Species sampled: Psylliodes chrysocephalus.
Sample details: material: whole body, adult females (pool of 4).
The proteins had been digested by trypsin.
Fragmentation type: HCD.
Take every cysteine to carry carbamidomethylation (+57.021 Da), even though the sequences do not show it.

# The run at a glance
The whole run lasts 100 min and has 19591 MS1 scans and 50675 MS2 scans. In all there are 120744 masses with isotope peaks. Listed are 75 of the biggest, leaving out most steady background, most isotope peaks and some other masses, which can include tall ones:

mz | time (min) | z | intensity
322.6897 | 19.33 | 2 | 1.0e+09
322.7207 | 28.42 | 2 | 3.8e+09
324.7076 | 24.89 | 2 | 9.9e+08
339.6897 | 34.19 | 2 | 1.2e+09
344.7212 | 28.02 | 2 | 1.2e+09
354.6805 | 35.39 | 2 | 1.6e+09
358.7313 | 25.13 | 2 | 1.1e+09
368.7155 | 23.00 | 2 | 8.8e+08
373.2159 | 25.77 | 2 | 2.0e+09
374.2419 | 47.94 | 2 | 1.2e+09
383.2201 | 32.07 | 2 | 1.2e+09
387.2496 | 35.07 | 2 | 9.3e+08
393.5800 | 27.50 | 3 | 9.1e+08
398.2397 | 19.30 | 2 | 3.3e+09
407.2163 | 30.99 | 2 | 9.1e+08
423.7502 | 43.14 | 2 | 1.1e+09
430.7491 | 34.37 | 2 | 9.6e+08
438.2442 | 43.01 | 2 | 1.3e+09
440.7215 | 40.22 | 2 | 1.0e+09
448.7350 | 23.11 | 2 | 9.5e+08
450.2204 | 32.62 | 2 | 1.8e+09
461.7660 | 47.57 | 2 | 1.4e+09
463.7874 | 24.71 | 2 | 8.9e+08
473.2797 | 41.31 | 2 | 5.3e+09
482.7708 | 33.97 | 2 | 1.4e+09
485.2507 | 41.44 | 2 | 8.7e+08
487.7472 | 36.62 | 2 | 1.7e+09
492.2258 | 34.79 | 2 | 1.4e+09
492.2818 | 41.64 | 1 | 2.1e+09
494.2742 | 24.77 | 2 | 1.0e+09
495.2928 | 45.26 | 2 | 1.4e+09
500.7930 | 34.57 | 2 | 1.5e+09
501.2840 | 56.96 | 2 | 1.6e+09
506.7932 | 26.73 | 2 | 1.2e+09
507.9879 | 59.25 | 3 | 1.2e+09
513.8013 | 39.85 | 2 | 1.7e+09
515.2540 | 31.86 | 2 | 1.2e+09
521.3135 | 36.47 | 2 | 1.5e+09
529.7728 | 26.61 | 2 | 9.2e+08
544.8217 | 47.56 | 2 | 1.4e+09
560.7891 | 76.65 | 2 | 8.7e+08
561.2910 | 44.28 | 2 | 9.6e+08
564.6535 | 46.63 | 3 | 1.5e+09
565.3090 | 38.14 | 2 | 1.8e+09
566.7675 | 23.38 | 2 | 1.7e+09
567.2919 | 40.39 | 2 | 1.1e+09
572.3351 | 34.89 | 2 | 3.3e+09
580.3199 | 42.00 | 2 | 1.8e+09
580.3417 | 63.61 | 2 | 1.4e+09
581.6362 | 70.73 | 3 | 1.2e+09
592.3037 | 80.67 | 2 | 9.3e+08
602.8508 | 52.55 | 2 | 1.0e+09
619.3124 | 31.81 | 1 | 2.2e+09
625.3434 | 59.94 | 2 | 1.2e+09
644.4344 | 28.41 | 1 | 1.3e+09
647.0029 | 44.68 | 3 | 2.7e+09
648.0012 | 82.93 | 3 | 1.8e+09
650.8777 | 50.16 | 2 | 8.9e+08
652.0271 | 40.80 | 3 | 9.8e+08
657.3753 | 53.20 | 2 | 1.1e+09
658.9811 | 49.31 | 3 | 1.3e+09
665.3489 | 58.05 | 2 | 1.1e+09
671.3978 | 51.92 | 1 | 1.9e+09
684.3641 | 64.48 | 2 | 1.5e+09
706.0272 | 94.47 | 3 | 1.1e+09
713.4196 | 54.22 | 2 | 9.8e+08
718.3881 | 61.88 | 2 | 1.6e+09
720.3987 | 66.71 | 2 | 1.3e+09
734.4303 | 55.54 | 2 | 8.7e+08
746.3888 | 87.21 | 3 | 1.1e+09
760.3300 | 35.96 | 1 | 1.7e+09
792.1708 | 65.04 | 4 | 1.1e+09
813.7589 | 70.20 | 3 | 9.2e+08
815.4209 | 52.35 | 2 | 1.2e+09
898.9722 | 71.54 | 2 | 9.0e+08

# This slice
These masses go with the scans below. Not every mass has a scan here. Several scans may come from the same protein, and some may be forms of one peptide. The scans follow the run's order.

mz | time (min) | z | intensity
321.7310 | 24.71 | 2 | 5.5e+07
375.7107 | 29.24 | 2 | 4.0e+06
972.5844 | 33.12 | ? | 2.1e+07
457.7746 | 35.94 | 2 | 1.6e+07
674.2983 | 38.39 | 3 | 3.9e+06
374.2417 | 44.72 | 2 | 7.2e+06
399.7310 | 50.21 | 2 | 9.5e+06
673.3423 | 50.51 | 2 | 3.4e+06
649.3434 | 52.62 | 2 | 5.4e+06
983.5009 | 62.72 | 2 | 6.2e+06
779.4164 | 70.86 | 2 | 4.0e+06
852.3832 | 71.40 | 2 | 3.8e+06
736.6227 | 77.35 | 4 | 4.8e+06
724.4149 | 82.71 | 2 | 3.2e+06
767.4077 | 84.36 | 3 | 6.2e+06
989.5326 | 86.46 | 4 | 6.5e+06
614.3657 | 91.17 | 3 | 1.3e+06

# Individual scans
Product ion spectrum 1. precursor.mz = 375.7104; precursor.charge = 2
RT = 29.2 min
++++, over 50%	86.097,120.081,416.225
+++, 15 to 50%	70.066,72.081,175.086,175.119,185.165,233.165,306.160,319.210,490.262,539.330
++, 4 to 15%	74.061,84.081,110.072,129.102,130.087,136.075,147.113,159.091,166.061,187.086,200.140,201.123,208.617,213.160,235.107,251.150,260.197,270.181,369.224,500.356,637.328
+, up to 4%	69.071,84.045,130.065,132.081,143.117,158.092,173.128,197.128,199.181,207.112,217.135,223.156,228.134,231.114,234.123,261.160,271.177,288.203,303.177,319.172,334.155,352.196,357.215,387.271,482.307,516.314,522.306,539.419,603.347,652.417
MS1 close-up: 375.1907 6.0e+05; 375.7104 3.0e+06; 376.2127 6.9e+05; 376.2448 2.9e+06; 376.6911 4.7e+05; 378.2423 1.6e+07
Assignment: no peptide assigned

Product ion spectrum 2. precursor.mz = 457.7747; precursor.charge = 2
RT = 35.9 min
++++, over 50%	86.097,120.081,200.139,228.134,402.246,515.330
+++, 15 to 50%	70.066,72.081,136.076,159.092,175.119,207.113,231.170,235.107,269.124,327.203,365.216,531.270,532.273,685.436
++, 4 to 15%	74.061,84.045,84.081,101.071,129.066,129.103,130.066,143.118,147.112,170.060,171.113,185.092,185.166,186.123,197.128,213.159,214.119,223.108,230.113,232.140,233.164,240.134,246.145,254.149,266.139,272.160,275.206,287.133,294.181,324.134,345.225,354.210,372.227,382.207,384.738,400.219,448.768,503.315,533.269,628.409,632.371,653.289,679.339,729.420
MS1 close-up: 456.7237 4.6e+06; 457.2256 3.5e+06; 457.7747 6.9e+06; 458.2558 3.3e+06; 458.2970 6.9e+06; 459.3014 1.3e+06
Assignment: GATGILGLGR (99%)
What each peak is: {"y1": 175.119, "y2": 232.140, "y3": 345.225, "y4": 402.246, "y5": 515.330, "y6": 628.409, "y7": 685.436, "b2": 129.066, "b3": 230.113, "b4": 287.133, "b5": 400.219, "y8-H2O++": 384.738, "b4-H2O": 269.124, "b5-H2O": 382.207, "a2": 101.071, "a5": 372.227, "prec-H2O++": 448.768, "internal GLG": 228.134, "internal TGI-H2O": 254.149, "internal TGI": 272.160, "Imm-T": 74.061, "Imm-L/I": 86.097}

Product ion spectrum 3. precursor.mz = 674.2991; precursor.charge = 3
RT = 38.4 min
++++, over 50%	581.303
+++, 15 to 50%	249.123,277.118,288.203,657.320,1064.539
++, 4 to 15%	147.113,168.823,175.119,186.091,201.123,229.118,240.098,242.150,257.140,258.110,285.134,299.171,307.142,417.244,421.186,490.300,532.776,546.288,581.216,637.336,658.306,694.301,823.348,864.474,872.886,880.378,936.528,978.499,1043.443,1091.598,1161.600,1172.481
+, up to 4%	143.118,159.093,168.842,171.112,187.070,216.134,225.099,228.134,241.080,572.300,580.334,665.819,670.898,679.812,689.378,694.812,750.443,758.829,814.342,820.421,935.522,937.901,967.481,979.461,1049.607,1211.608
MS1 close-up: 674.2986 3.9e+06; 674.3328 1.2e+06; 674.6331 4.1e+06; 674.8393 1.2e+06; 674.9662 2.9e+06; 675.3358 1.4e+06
Assignment: FEVEESKEYWICNCK (99%)
What each peak is: {"y1": 147.113, "y2": 307.142, "y3": 421.186, "y4": 581.216, "y5": 694.301, "y6": 880.378, "y7": 1043.443, "y8": 1172.481, "y11++": 758.829, "y12++": 823.348, "y13++": 872.886, "b2": 277.118, "y12-H2O++": 814.342, "a2": 249.123, "Imm-W": 159.093}

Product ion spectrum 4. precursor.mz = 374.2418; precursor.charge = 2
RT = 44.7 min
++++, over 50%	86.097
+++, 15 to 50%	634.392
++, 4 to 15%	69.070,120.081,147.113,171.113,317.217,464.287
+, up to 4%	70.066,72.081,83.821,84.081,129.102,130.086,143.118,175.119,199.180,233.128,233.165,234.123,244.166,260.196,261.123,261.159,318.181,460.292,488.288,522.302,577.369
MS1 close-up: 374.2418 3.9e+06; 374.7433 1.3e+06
Assignment: IGGIFIK (85%); else anything else (15%)
What each peak is: {"y1": 147.113, "y2": 260.196, "y5": 577.369, "y6": 634.392, "b2": 171.113, "b5": 488.288, "y1-H2O": 129.102, "y1-NH3": 130.086, "a2": 143.118, "a5": 460.292, "internal IF-CO": 233.165, "internal IF": 261.159, "internal GIF": 318.181, "Imm-K-NH3": 84.081, "Imm-L/I": 86.097, "Imm-F": 120.081}

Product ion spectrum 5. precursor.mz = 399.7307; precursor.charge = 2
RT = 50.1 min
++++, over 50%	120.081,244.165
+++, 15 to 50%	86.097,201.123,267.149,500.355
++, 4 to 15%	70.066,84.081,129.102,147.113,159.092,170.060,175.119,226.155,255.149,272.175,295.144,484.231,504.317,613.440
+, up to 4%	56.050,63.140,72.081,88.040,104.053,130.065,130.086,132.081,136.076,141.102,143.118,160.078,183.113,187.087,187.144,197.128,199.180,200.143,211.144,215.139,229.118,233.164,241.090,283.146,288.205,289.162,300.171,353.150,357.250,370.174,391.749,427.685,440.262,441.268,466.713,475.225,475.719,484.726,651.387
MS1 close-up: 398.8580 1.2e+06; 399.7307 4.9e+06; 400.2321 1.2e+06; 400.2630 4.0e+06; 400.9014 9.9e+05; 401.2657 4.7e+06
Assignment: no reliable match

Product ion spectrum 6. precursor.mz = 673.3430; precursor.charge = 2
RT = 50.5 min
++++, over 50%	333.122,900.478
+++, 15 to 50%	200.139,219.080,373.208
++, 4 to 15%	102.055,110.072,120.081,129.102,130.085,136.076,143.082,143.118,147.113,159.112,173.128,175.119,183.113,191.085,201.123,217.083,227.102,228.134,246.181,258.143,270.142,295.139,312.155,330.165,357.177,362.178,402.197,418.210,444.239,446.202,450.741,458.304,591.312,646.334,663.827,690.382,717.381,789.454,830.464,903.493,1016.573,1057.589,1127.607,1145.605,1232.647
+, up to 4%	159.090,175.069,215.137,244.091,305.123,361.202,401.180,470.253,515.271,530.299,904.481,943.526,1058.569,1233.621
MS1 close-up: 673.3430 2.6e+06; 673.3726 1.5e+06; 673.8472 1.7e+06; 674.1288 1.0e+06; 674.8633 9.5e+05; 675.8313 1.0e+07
Assignment: SMNIPETDLLGR (90%)
What each peak is: {"y1": 175.119, "y4": 458.304, "y8": 900.478, "y8++": 450.741, "y10": 1127.607, "b2": 219.080, "b3": 333.122, "b4": 446.202, "a2": 191.085, "a4": 418.210, "internal TDL-H2O": 312.155, "internal TDL": 330.165, "Imm-E": 102.055}

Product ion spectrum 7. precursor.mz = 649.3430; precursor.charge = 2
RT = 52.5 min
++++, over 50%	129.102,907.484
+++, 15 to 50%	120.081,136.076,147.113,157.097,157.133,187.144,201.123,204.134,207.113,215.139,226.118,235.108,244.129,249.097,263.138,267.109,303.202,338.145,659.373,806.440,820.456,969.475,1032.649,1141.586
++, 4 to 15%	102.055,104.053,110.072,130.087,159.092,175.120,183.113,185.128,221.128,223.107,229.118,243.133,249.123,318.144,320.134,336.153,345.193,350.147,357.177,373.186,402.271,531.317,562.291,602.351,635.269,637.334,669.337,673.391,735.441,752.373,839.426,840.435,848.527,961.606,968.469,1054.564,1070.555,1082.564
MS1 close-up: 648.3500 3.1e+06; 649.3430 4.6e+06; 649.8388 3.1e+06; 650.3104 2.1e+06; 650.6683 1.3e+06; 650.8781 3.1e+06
Assignment: GVSFTFGAEVVGK (99%)
What each peak is: {"y1": 147.113, "y2": 204.134, "y3": 303.202, "y4": 402.271, "y5": 531.317, "y6": 602.351, "y7": 659.373, "y8": 806.440, "y9": 907.484, "y10": 1054.564, "y11": 1141.586, "b2": 157.097, "b3": 244.129, "y1-NH3": 130.087, "y11-H2O++": 562.291, "b3-H2O": 226.118, "b4-H2O": 373.186, "a2": 129.102, "internal EV-CO": 201.123, "internal SF-CO": 207.113, "internal FT-CO": 221.128, "internal EV": 229.118, "internal SF": 235.108, "internal FT": 249.123, "internal SFT-H2O": 318.144, "internal SFT": 336.153, "internal GAEV": 357.177, "Imm-E": 102.055, "Imm-F": 120.081}

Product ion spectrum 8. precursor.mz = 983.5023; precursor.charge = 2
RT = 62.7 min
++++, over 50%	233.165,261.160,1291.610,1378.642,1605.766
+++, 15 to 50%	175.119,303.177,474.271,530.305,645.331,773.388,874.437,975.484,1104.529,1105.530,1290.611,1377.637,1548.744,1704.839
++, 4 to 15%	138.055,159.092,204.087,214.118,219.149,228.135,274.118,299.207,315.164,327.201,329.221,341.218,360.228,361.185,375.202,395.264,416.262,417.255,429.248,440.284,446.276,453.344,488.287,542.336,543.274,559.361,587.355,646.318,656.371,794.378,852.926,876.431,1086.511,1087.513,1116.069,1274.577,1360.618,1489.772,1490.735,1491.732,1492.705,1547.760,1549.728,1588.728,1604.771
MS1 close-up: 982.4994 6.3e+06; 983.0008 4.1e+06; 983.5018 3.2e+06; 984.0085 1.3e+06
Assignment: LFVGGLSWETTQDNLQR isolated at M+2 (99%)
What each peak is: {"y1": 175.119, "y2": 303.177, "y3": 416.262, "y4": 530.305, "y5": 645.331, "y6": 773.388, "y7": 874.437, "y8": 975.484, "y9": 1104.529, "y10": 1290.611, "y11": 1377.637, "y12": 1490.735, "y13": 1547.760, "y14": 1604.771, "b2": 261.160, "b3": 360.228, "b4": 417.255, "b5": 474.271, "b6": 587.355, "b14": 1548.744, "y9-H2O": 1086.511, "y9-NH3": 1087.513, "y11-NH3": 1360.618, "y14-NH3++": 794.378, "b7-H2O": 656.371, "a2": 233.165, "a5": 446.276, "a6": 559.361, "internal VGG": 214.118, "internal NL": 228.135, "internal SW": 274.118, "internal GGLS": 315.164, "internal VGGL": 327.201, "internal FVGG": 361.185, "Imm-W": 159.092, "y9 isotope": 1105.530, "y10 isotope": 1291.610, "y11 isotope": 1378.642, "y12 isotope": 1491.732, "y14 isotope": 1605.766}

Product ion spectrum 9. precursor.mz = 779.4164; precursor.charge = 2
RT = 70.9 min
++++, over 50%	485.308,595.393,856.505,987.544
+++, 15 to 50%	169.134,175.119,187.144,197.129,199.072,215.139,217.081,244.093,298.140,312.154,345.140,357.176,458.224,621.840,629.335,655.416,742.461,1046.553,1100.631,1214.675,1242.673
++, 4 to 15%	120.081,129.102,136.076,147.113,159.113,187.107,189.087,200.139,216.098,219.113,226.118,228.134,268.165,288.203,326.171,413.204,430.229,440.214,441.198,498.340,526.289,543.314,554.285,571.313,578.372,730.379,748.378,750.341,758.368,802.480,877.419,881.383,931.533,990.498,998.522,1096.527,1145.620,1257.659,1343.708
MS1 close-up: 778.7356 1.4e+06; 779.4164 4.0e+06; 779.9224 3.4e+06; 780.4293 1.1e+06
Assignment: DTVPVDEFGLPQLK (90%)
What each peak is: {"y1": 147.113, "y4": 485.308, "y6": 655.416, "y7": 802.480, "y8": 931.533, "y9": 1046.553, "y10": 1145.620, "y11": 1242.673, "y11++": 621.840, "b2": 217.081, "b4": 413.204, "y1-H2O": 129.102, "b2-H2O": 199.072, "b3-H2O": 298.140, "a2": 189.087, "internal GLP": 268.165, "internal PVD": 312.154, "internal PVDE": 441.198, "Imm-F": 120.081}
Another precursor seems to contribute: LTENIMNFPPLIR (2+, m/z 779.43): y1 175.119, b2 215.139, y2 288.203, b4 458.224, y4 498.340, b5 571.313, y5 595.393, y6 742.461, y7 856.505, y8 987.544, y9 1100.631, y10 1214.675, y11 1343.708

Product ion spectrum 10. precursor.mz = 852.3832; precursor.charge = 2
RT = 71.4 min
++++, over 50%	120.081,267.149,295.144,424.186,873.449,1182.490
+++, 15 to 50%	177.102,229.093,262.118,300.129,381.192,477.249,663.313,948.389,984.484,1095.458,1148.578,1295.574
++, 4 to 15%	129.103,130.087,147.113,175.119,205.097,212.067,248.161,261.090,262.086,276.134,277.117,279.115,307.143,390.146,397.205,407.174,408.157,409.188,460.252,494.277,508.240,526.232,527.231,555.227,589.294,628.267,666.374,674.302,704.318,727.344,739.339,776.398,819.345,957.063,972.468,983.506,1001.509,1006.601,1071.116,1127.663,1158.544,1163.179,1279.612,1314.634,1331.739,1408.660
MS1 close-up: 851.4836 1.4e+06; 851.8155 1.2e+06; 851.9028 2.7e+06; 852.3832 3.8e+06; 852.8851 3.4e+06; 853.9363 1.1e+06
Assignment: GFGFLSFEDDEAVDR (99%)
What each peak is: {"y1": 175.119, "y4": 460.252, "y5": 589.294, "y6": 704.318, "y7": 819.345, "y8": 948.389, "y9": 1095.458, "y10": 1182.490, "y11": 1295.574, "b2": 205.097, "b3": 262.118, "b4": 409.188, "a2": 177.102, "a4": 381.192, "Imm-F": 120.081}

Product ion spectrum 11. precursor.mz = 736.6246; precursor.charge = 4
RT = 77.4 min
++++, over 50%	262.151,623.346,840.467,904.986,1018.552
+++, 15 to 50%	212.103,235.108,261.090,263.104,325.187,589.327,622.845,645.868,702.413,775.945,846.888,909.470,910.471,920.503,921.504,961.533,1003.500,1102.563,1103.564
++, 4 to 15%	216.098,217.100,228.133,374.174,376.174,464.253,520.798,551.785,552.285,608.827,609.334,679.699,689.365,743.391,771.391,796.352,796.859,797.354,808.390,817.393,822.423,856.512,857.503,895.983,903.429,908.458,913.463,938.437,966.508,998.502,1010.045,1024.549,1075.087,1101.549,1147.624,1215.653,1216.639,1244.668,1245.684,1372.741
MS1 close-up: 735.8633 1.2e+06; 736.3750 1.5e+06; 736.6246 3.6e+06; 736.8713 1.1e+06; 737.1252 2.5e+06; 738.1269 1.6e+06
Assignment: FDTNGDGSINIEEFLIHIRPPLSDSR isolated at M+1 (90%); else FDTN(deam)GDGSINIEEFLIHIRPPLSDSR (10%)
The extra dalton could be deamidation or an isotope peak.
What each peak is (first sequence): {"y2": 262.151, "y7": 771.391, "y8++": 464.253, "y9++": 520.798, "y10++": 589.327, "y11++": 645.868, "y12++": 702.413, "y13++": 775.945, "y14++": 840.467, "y15++": 904.986, "y16++": 961.533, "y17++": 1018.552, "y18++": 1075.087, "y22+++": 822.423, "b2": 263.104, "y8-NH3": 910.471, "y15-H2O++": 895.983, "y17-NH3++": 1010.045, "a2": 235.108, "internal TN": 216.098, "internal IN": 228.133}

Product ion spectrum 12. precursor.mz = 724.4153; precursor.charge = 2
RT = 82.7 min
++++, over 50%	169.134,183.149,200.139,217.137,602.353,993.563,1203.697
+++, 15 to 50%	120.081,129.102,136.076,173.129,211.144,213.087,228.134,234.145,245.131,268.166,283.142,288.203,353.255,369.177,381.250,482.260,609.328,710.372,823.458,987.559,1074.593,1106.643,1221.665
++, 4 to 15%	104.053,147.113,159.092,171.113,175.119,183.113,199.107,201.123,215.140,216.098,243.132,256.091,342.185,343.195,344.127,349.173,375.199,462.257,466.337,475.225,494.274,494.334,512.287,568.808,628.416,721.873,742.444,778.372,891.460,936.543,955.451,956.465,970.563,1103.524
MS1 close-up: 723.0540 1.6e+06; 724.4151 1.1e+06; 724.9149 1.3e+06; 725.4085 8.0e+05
Assignment: IMPLGLITFLDSK (99%)
What each peak is: {"y1": 147.113, "y2": 234.145, "y3": 349.173, "y4": 462.257, "y5": 609.328, "y6": 710.372, "y7": 823.458, "y8": 936.543, "y9": 993.563, "y10": 1106.643, "y11": 1203.697, "y11++": 602.353, "b2": 245.131, "b3": 342.185, "b5": 512.287, "y1-H2O": 129.102, "b5-H2O": 494.274, "a2": 217.137, "internal LG": 171.113, "internal PL-CO": 183.149, "internal PL": 211.144, "internal IT": 215.140, "internal PLG": 268.166, "internal PLGL": 381.250, "internal PLGLI": 494.334, "Imm-M": 104.053, "Imm-F": 120.081}

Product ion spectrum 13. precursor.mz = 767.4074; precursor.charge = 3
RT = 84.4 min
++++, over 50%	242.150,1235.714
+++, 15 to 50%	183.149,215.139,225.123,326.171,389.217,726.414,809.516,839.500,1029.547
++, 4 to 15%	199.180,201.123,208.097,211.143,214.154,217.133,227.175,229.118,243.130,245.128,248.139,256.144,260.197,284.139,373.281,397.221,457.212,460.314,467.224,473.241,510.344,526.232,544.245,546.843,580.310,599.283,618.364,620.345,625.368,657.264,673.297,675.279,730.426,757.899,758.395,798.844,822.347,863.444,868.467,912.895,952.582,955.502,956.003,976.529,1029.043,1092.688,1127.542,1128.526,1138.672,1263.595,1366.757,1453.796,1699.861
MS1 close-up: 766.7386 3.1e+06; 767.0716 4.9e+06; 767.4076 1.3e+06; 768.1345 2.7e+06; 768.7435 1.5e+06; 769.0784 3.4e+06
Assignment: IQFPIDMSMPWILTDHILK isolated at M+2 (99%)
What each peak is: {"y2": 260.197, "y3": 373.281, "y4": 510.344, "y5": 625.368, "y6": 726.414, "y7": 839.500, "y8": 952.582, "y9": 1138.672, "y10": 1235.714, "y10++": 618.364, "y11": 1366.757, "y12": 1453.796, "y14": 1699.861, "y16++": 955.502, "y17++": 1029.043, "b2": 242.150, "b3": 389.217, "b2-NH3": 225.123, "a2": 214.154, "internal PI-CO": 183.149, "internal IL-CO": 199.180, "internal ID-CO": 201.123, "internal PI": 211.143, "internal LT": 215.139, "internal FP-CO": 217.133, "internal IL": 227.175, "internal ID": 229.118, "internal FP": 245.128, "internal PW-CO": 256.144, "internal PW": 284.139, "internal PID": 326.171, "internal PWI": 397.221, "internal PIDM": 457.212, "internal LTDH": 467.224, "internal FPID": 473.241, "internal PIDMS": 544.245, "y16++ isotope": 956.003, "y17++ isotope": 1029.547}

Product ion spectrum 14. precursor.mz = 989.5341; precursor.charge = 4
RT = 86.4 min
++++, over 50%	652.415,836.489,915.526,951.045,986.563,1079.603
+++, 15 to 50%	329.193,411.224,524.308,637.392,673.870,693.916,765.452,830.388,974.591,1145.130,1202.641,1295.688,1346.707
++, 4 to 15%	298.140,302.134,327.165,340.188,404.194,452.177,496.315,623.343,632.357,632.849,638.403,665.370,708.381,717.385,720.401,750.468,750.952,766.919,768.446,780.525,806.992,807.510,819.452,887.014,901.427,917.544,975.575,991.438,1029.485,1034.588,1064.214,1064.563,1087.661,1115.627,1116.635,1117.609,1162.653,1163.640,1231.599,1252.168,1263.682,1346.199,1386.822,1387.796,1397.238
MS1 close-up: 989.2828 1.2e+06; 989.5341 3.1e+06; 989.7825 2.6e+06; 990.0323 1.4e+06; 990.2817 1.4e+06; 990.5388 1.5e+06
Assignment: APELLLQAPTQTTSVDMWAAGCILGELLGHKPLLPGR isolated at M+1 (98%)
What each peak is: {"y3": 329.193, "y6": 652.415, "y9": 974.591, "y13": 1386.822, "y13++": 693.916, "y15++": 806.992, "y16++": 887.014, "y17++": 915.526, "y18++": 951.045, "y19++": 986.563, "y20++": 1079.603, "y21++": 1145.130, "y22++": 1202.641, "y23++": 1252.168, "y24++": 1295.688, "y25++": 1346.199, "b3": 298.140, "b4": 411.224, "b5": 524.308, "b6": 637.392, "b7": 765.452, "b8": 836.489, "b10": 1034.588, "b11": 1162.653, "a5": 496.315, "internal SVD": 302.134, "internal PTQ": 327.165, "internal PEL": 340.188, "y25++ isotope": 1346.707}

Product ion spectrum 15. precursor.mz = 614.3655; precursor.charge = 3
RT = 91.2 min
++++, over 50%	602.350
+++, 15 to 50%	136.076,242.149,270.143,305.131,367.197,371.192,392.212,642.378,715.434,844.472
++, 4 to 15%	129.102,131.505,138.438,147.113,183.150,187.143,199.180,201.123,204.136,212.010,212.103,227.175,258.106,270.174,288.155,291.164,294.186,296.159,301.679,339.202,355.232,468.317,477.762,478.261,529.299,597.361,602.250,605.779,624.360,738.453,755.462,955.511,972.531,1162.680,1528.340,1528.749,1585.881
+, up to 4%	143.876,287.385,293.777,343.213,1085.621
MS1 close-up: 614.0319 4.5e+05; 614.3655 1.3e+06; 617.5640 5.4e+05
Assignment: SSILQLLLQELPITSGK isolated at M+1 (99%)
What each peak is: {"y1": 147.113, "y2": 204.136, "y3": 291.164, "y4": 392.212, "y6": 602.350, "y6++": 301.679, "y7": 715.434, "y8": 844.472, "y9": 972.531, "y10": 1085.621, "b3": 288.155, "b5": 529.299, "b6": 642.378, "b7": 755.462, "y1-H2O": 129.102, "y9-NH3": 955.511, "y9-H2O++": 477.762, "y9-NH3++": 478.261, "b3-H2O": 270.143, "b6-H2O": 624.360, "internal IL-CO": 199.180, "internal SI": 201.123, "internal IL": 227.175, "internal LQ": 242.149, "internal QE": 258.106, "internal ILQ": 355.232, "internal LQE": 371.192, "internal ILQL": 468.317}

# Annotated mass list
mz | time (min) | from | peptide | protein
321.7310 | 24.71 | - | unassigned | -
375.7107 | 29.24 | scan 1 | unassigned | -
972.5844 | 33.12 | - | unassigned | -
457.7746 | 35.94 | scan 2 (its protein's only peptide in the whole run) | GATGILGLGR | EF-hand domain-containing protein (A0A9P0D7L9) (rests on one peptide)
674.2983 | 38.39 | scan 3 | FEVEESKEYWICNCK | Iron-binding zinc finger CDGSH type domain-containing protein (A0A9P0GAE2)
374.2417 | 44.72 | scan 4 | IGGIFIK | J domain-containing protein (A0A9P0DA17)
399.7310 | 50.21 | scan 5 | unassigned | -
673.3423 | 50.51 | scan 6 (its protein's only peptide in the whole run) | SMNIPETDLLGR | Cyclin-dependent kinase 10 (A0A9P0D3G2) (rests on one peptide)
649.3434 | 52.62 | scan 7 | GVSFTFGAEVVGK | Serine/threonine-protein phosphatase (A0A9P0CYR0)
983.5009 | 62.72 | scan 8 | LFVGGLSWETTQDNLQR isolated at M+2 | RRM domain-containing protein (A0A9P0CKN0)
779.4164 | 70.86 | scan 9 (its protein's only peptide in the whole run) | DTVPVDEFGLPQLK | Charged multivesicular body protein 5 (A0A9P0D1F9) (rests on one peptide)
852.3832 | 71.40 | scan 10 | GFGFLSFEDDEAVDR | RRM domain-containing protein (A0A9P0CKN0)
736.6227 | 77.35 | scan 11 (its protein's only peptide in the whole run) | FDTNGDGSINIEEFLIHIRPPLSDSR isolated at M+1 | EF-hand domain-containing protein (A0A9P0D7L9) (rests on one peptide)
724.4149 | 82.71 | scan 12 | IMPLGLITFLDSK | J domain-containing protein (A0A9P0DA17)
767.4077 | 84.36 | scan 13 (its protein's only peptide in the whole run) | IQFPIDMSMPWILTDHILK isolated at M+2 | Cytoplasmic FMR1-interacting protein (A0A9P0G818) (rests on one peptide)
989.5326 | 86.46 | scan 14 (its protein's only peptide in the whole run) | APELLLQAPTQTTSVDMWAAGCILGELLGHKPLLPGR isolated at M+1 | Cyclin-dependent kinase 10 (A0A9P0D3G2) (rests on one peptide)
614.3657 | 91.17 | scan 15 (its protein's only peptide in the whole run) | SSILQLLLQELPITSGK isolated at M+1 | Uncharacterized protein (A0A9P0CDK1) (rests on one peptide)

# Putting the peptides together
- Scans 2 and 11: 2 peptides of EF-hand domain-containing protein (PSYICH_LOCUS15239, A0A9P0D7L9). These scans cover residues 48-57 and 98-123 of its 219 residues.
- Scans 4 and 12: 2 peptides of J domain-containing protein (PSYICH_LOCUS14478, A0A9P0DA17). These scans cover residues 656-668 and 1682-1688 of its 2234 residues.
- Scans 6 and 14: 2 peptides of Cyclin-dependent kinase 10 (PSYICH_LOCUS10257, A0A9P0D3G2). These scans cover residues 40-51 and 225-261 of its 402 residues.
- Scans 8 and 10: 2 peptides of RRM domain-containing protein (PSYICH_LOCUS1468, A0A9P0CKN0). These scans cover residues 19-35 and 149-163 of its 433 residues.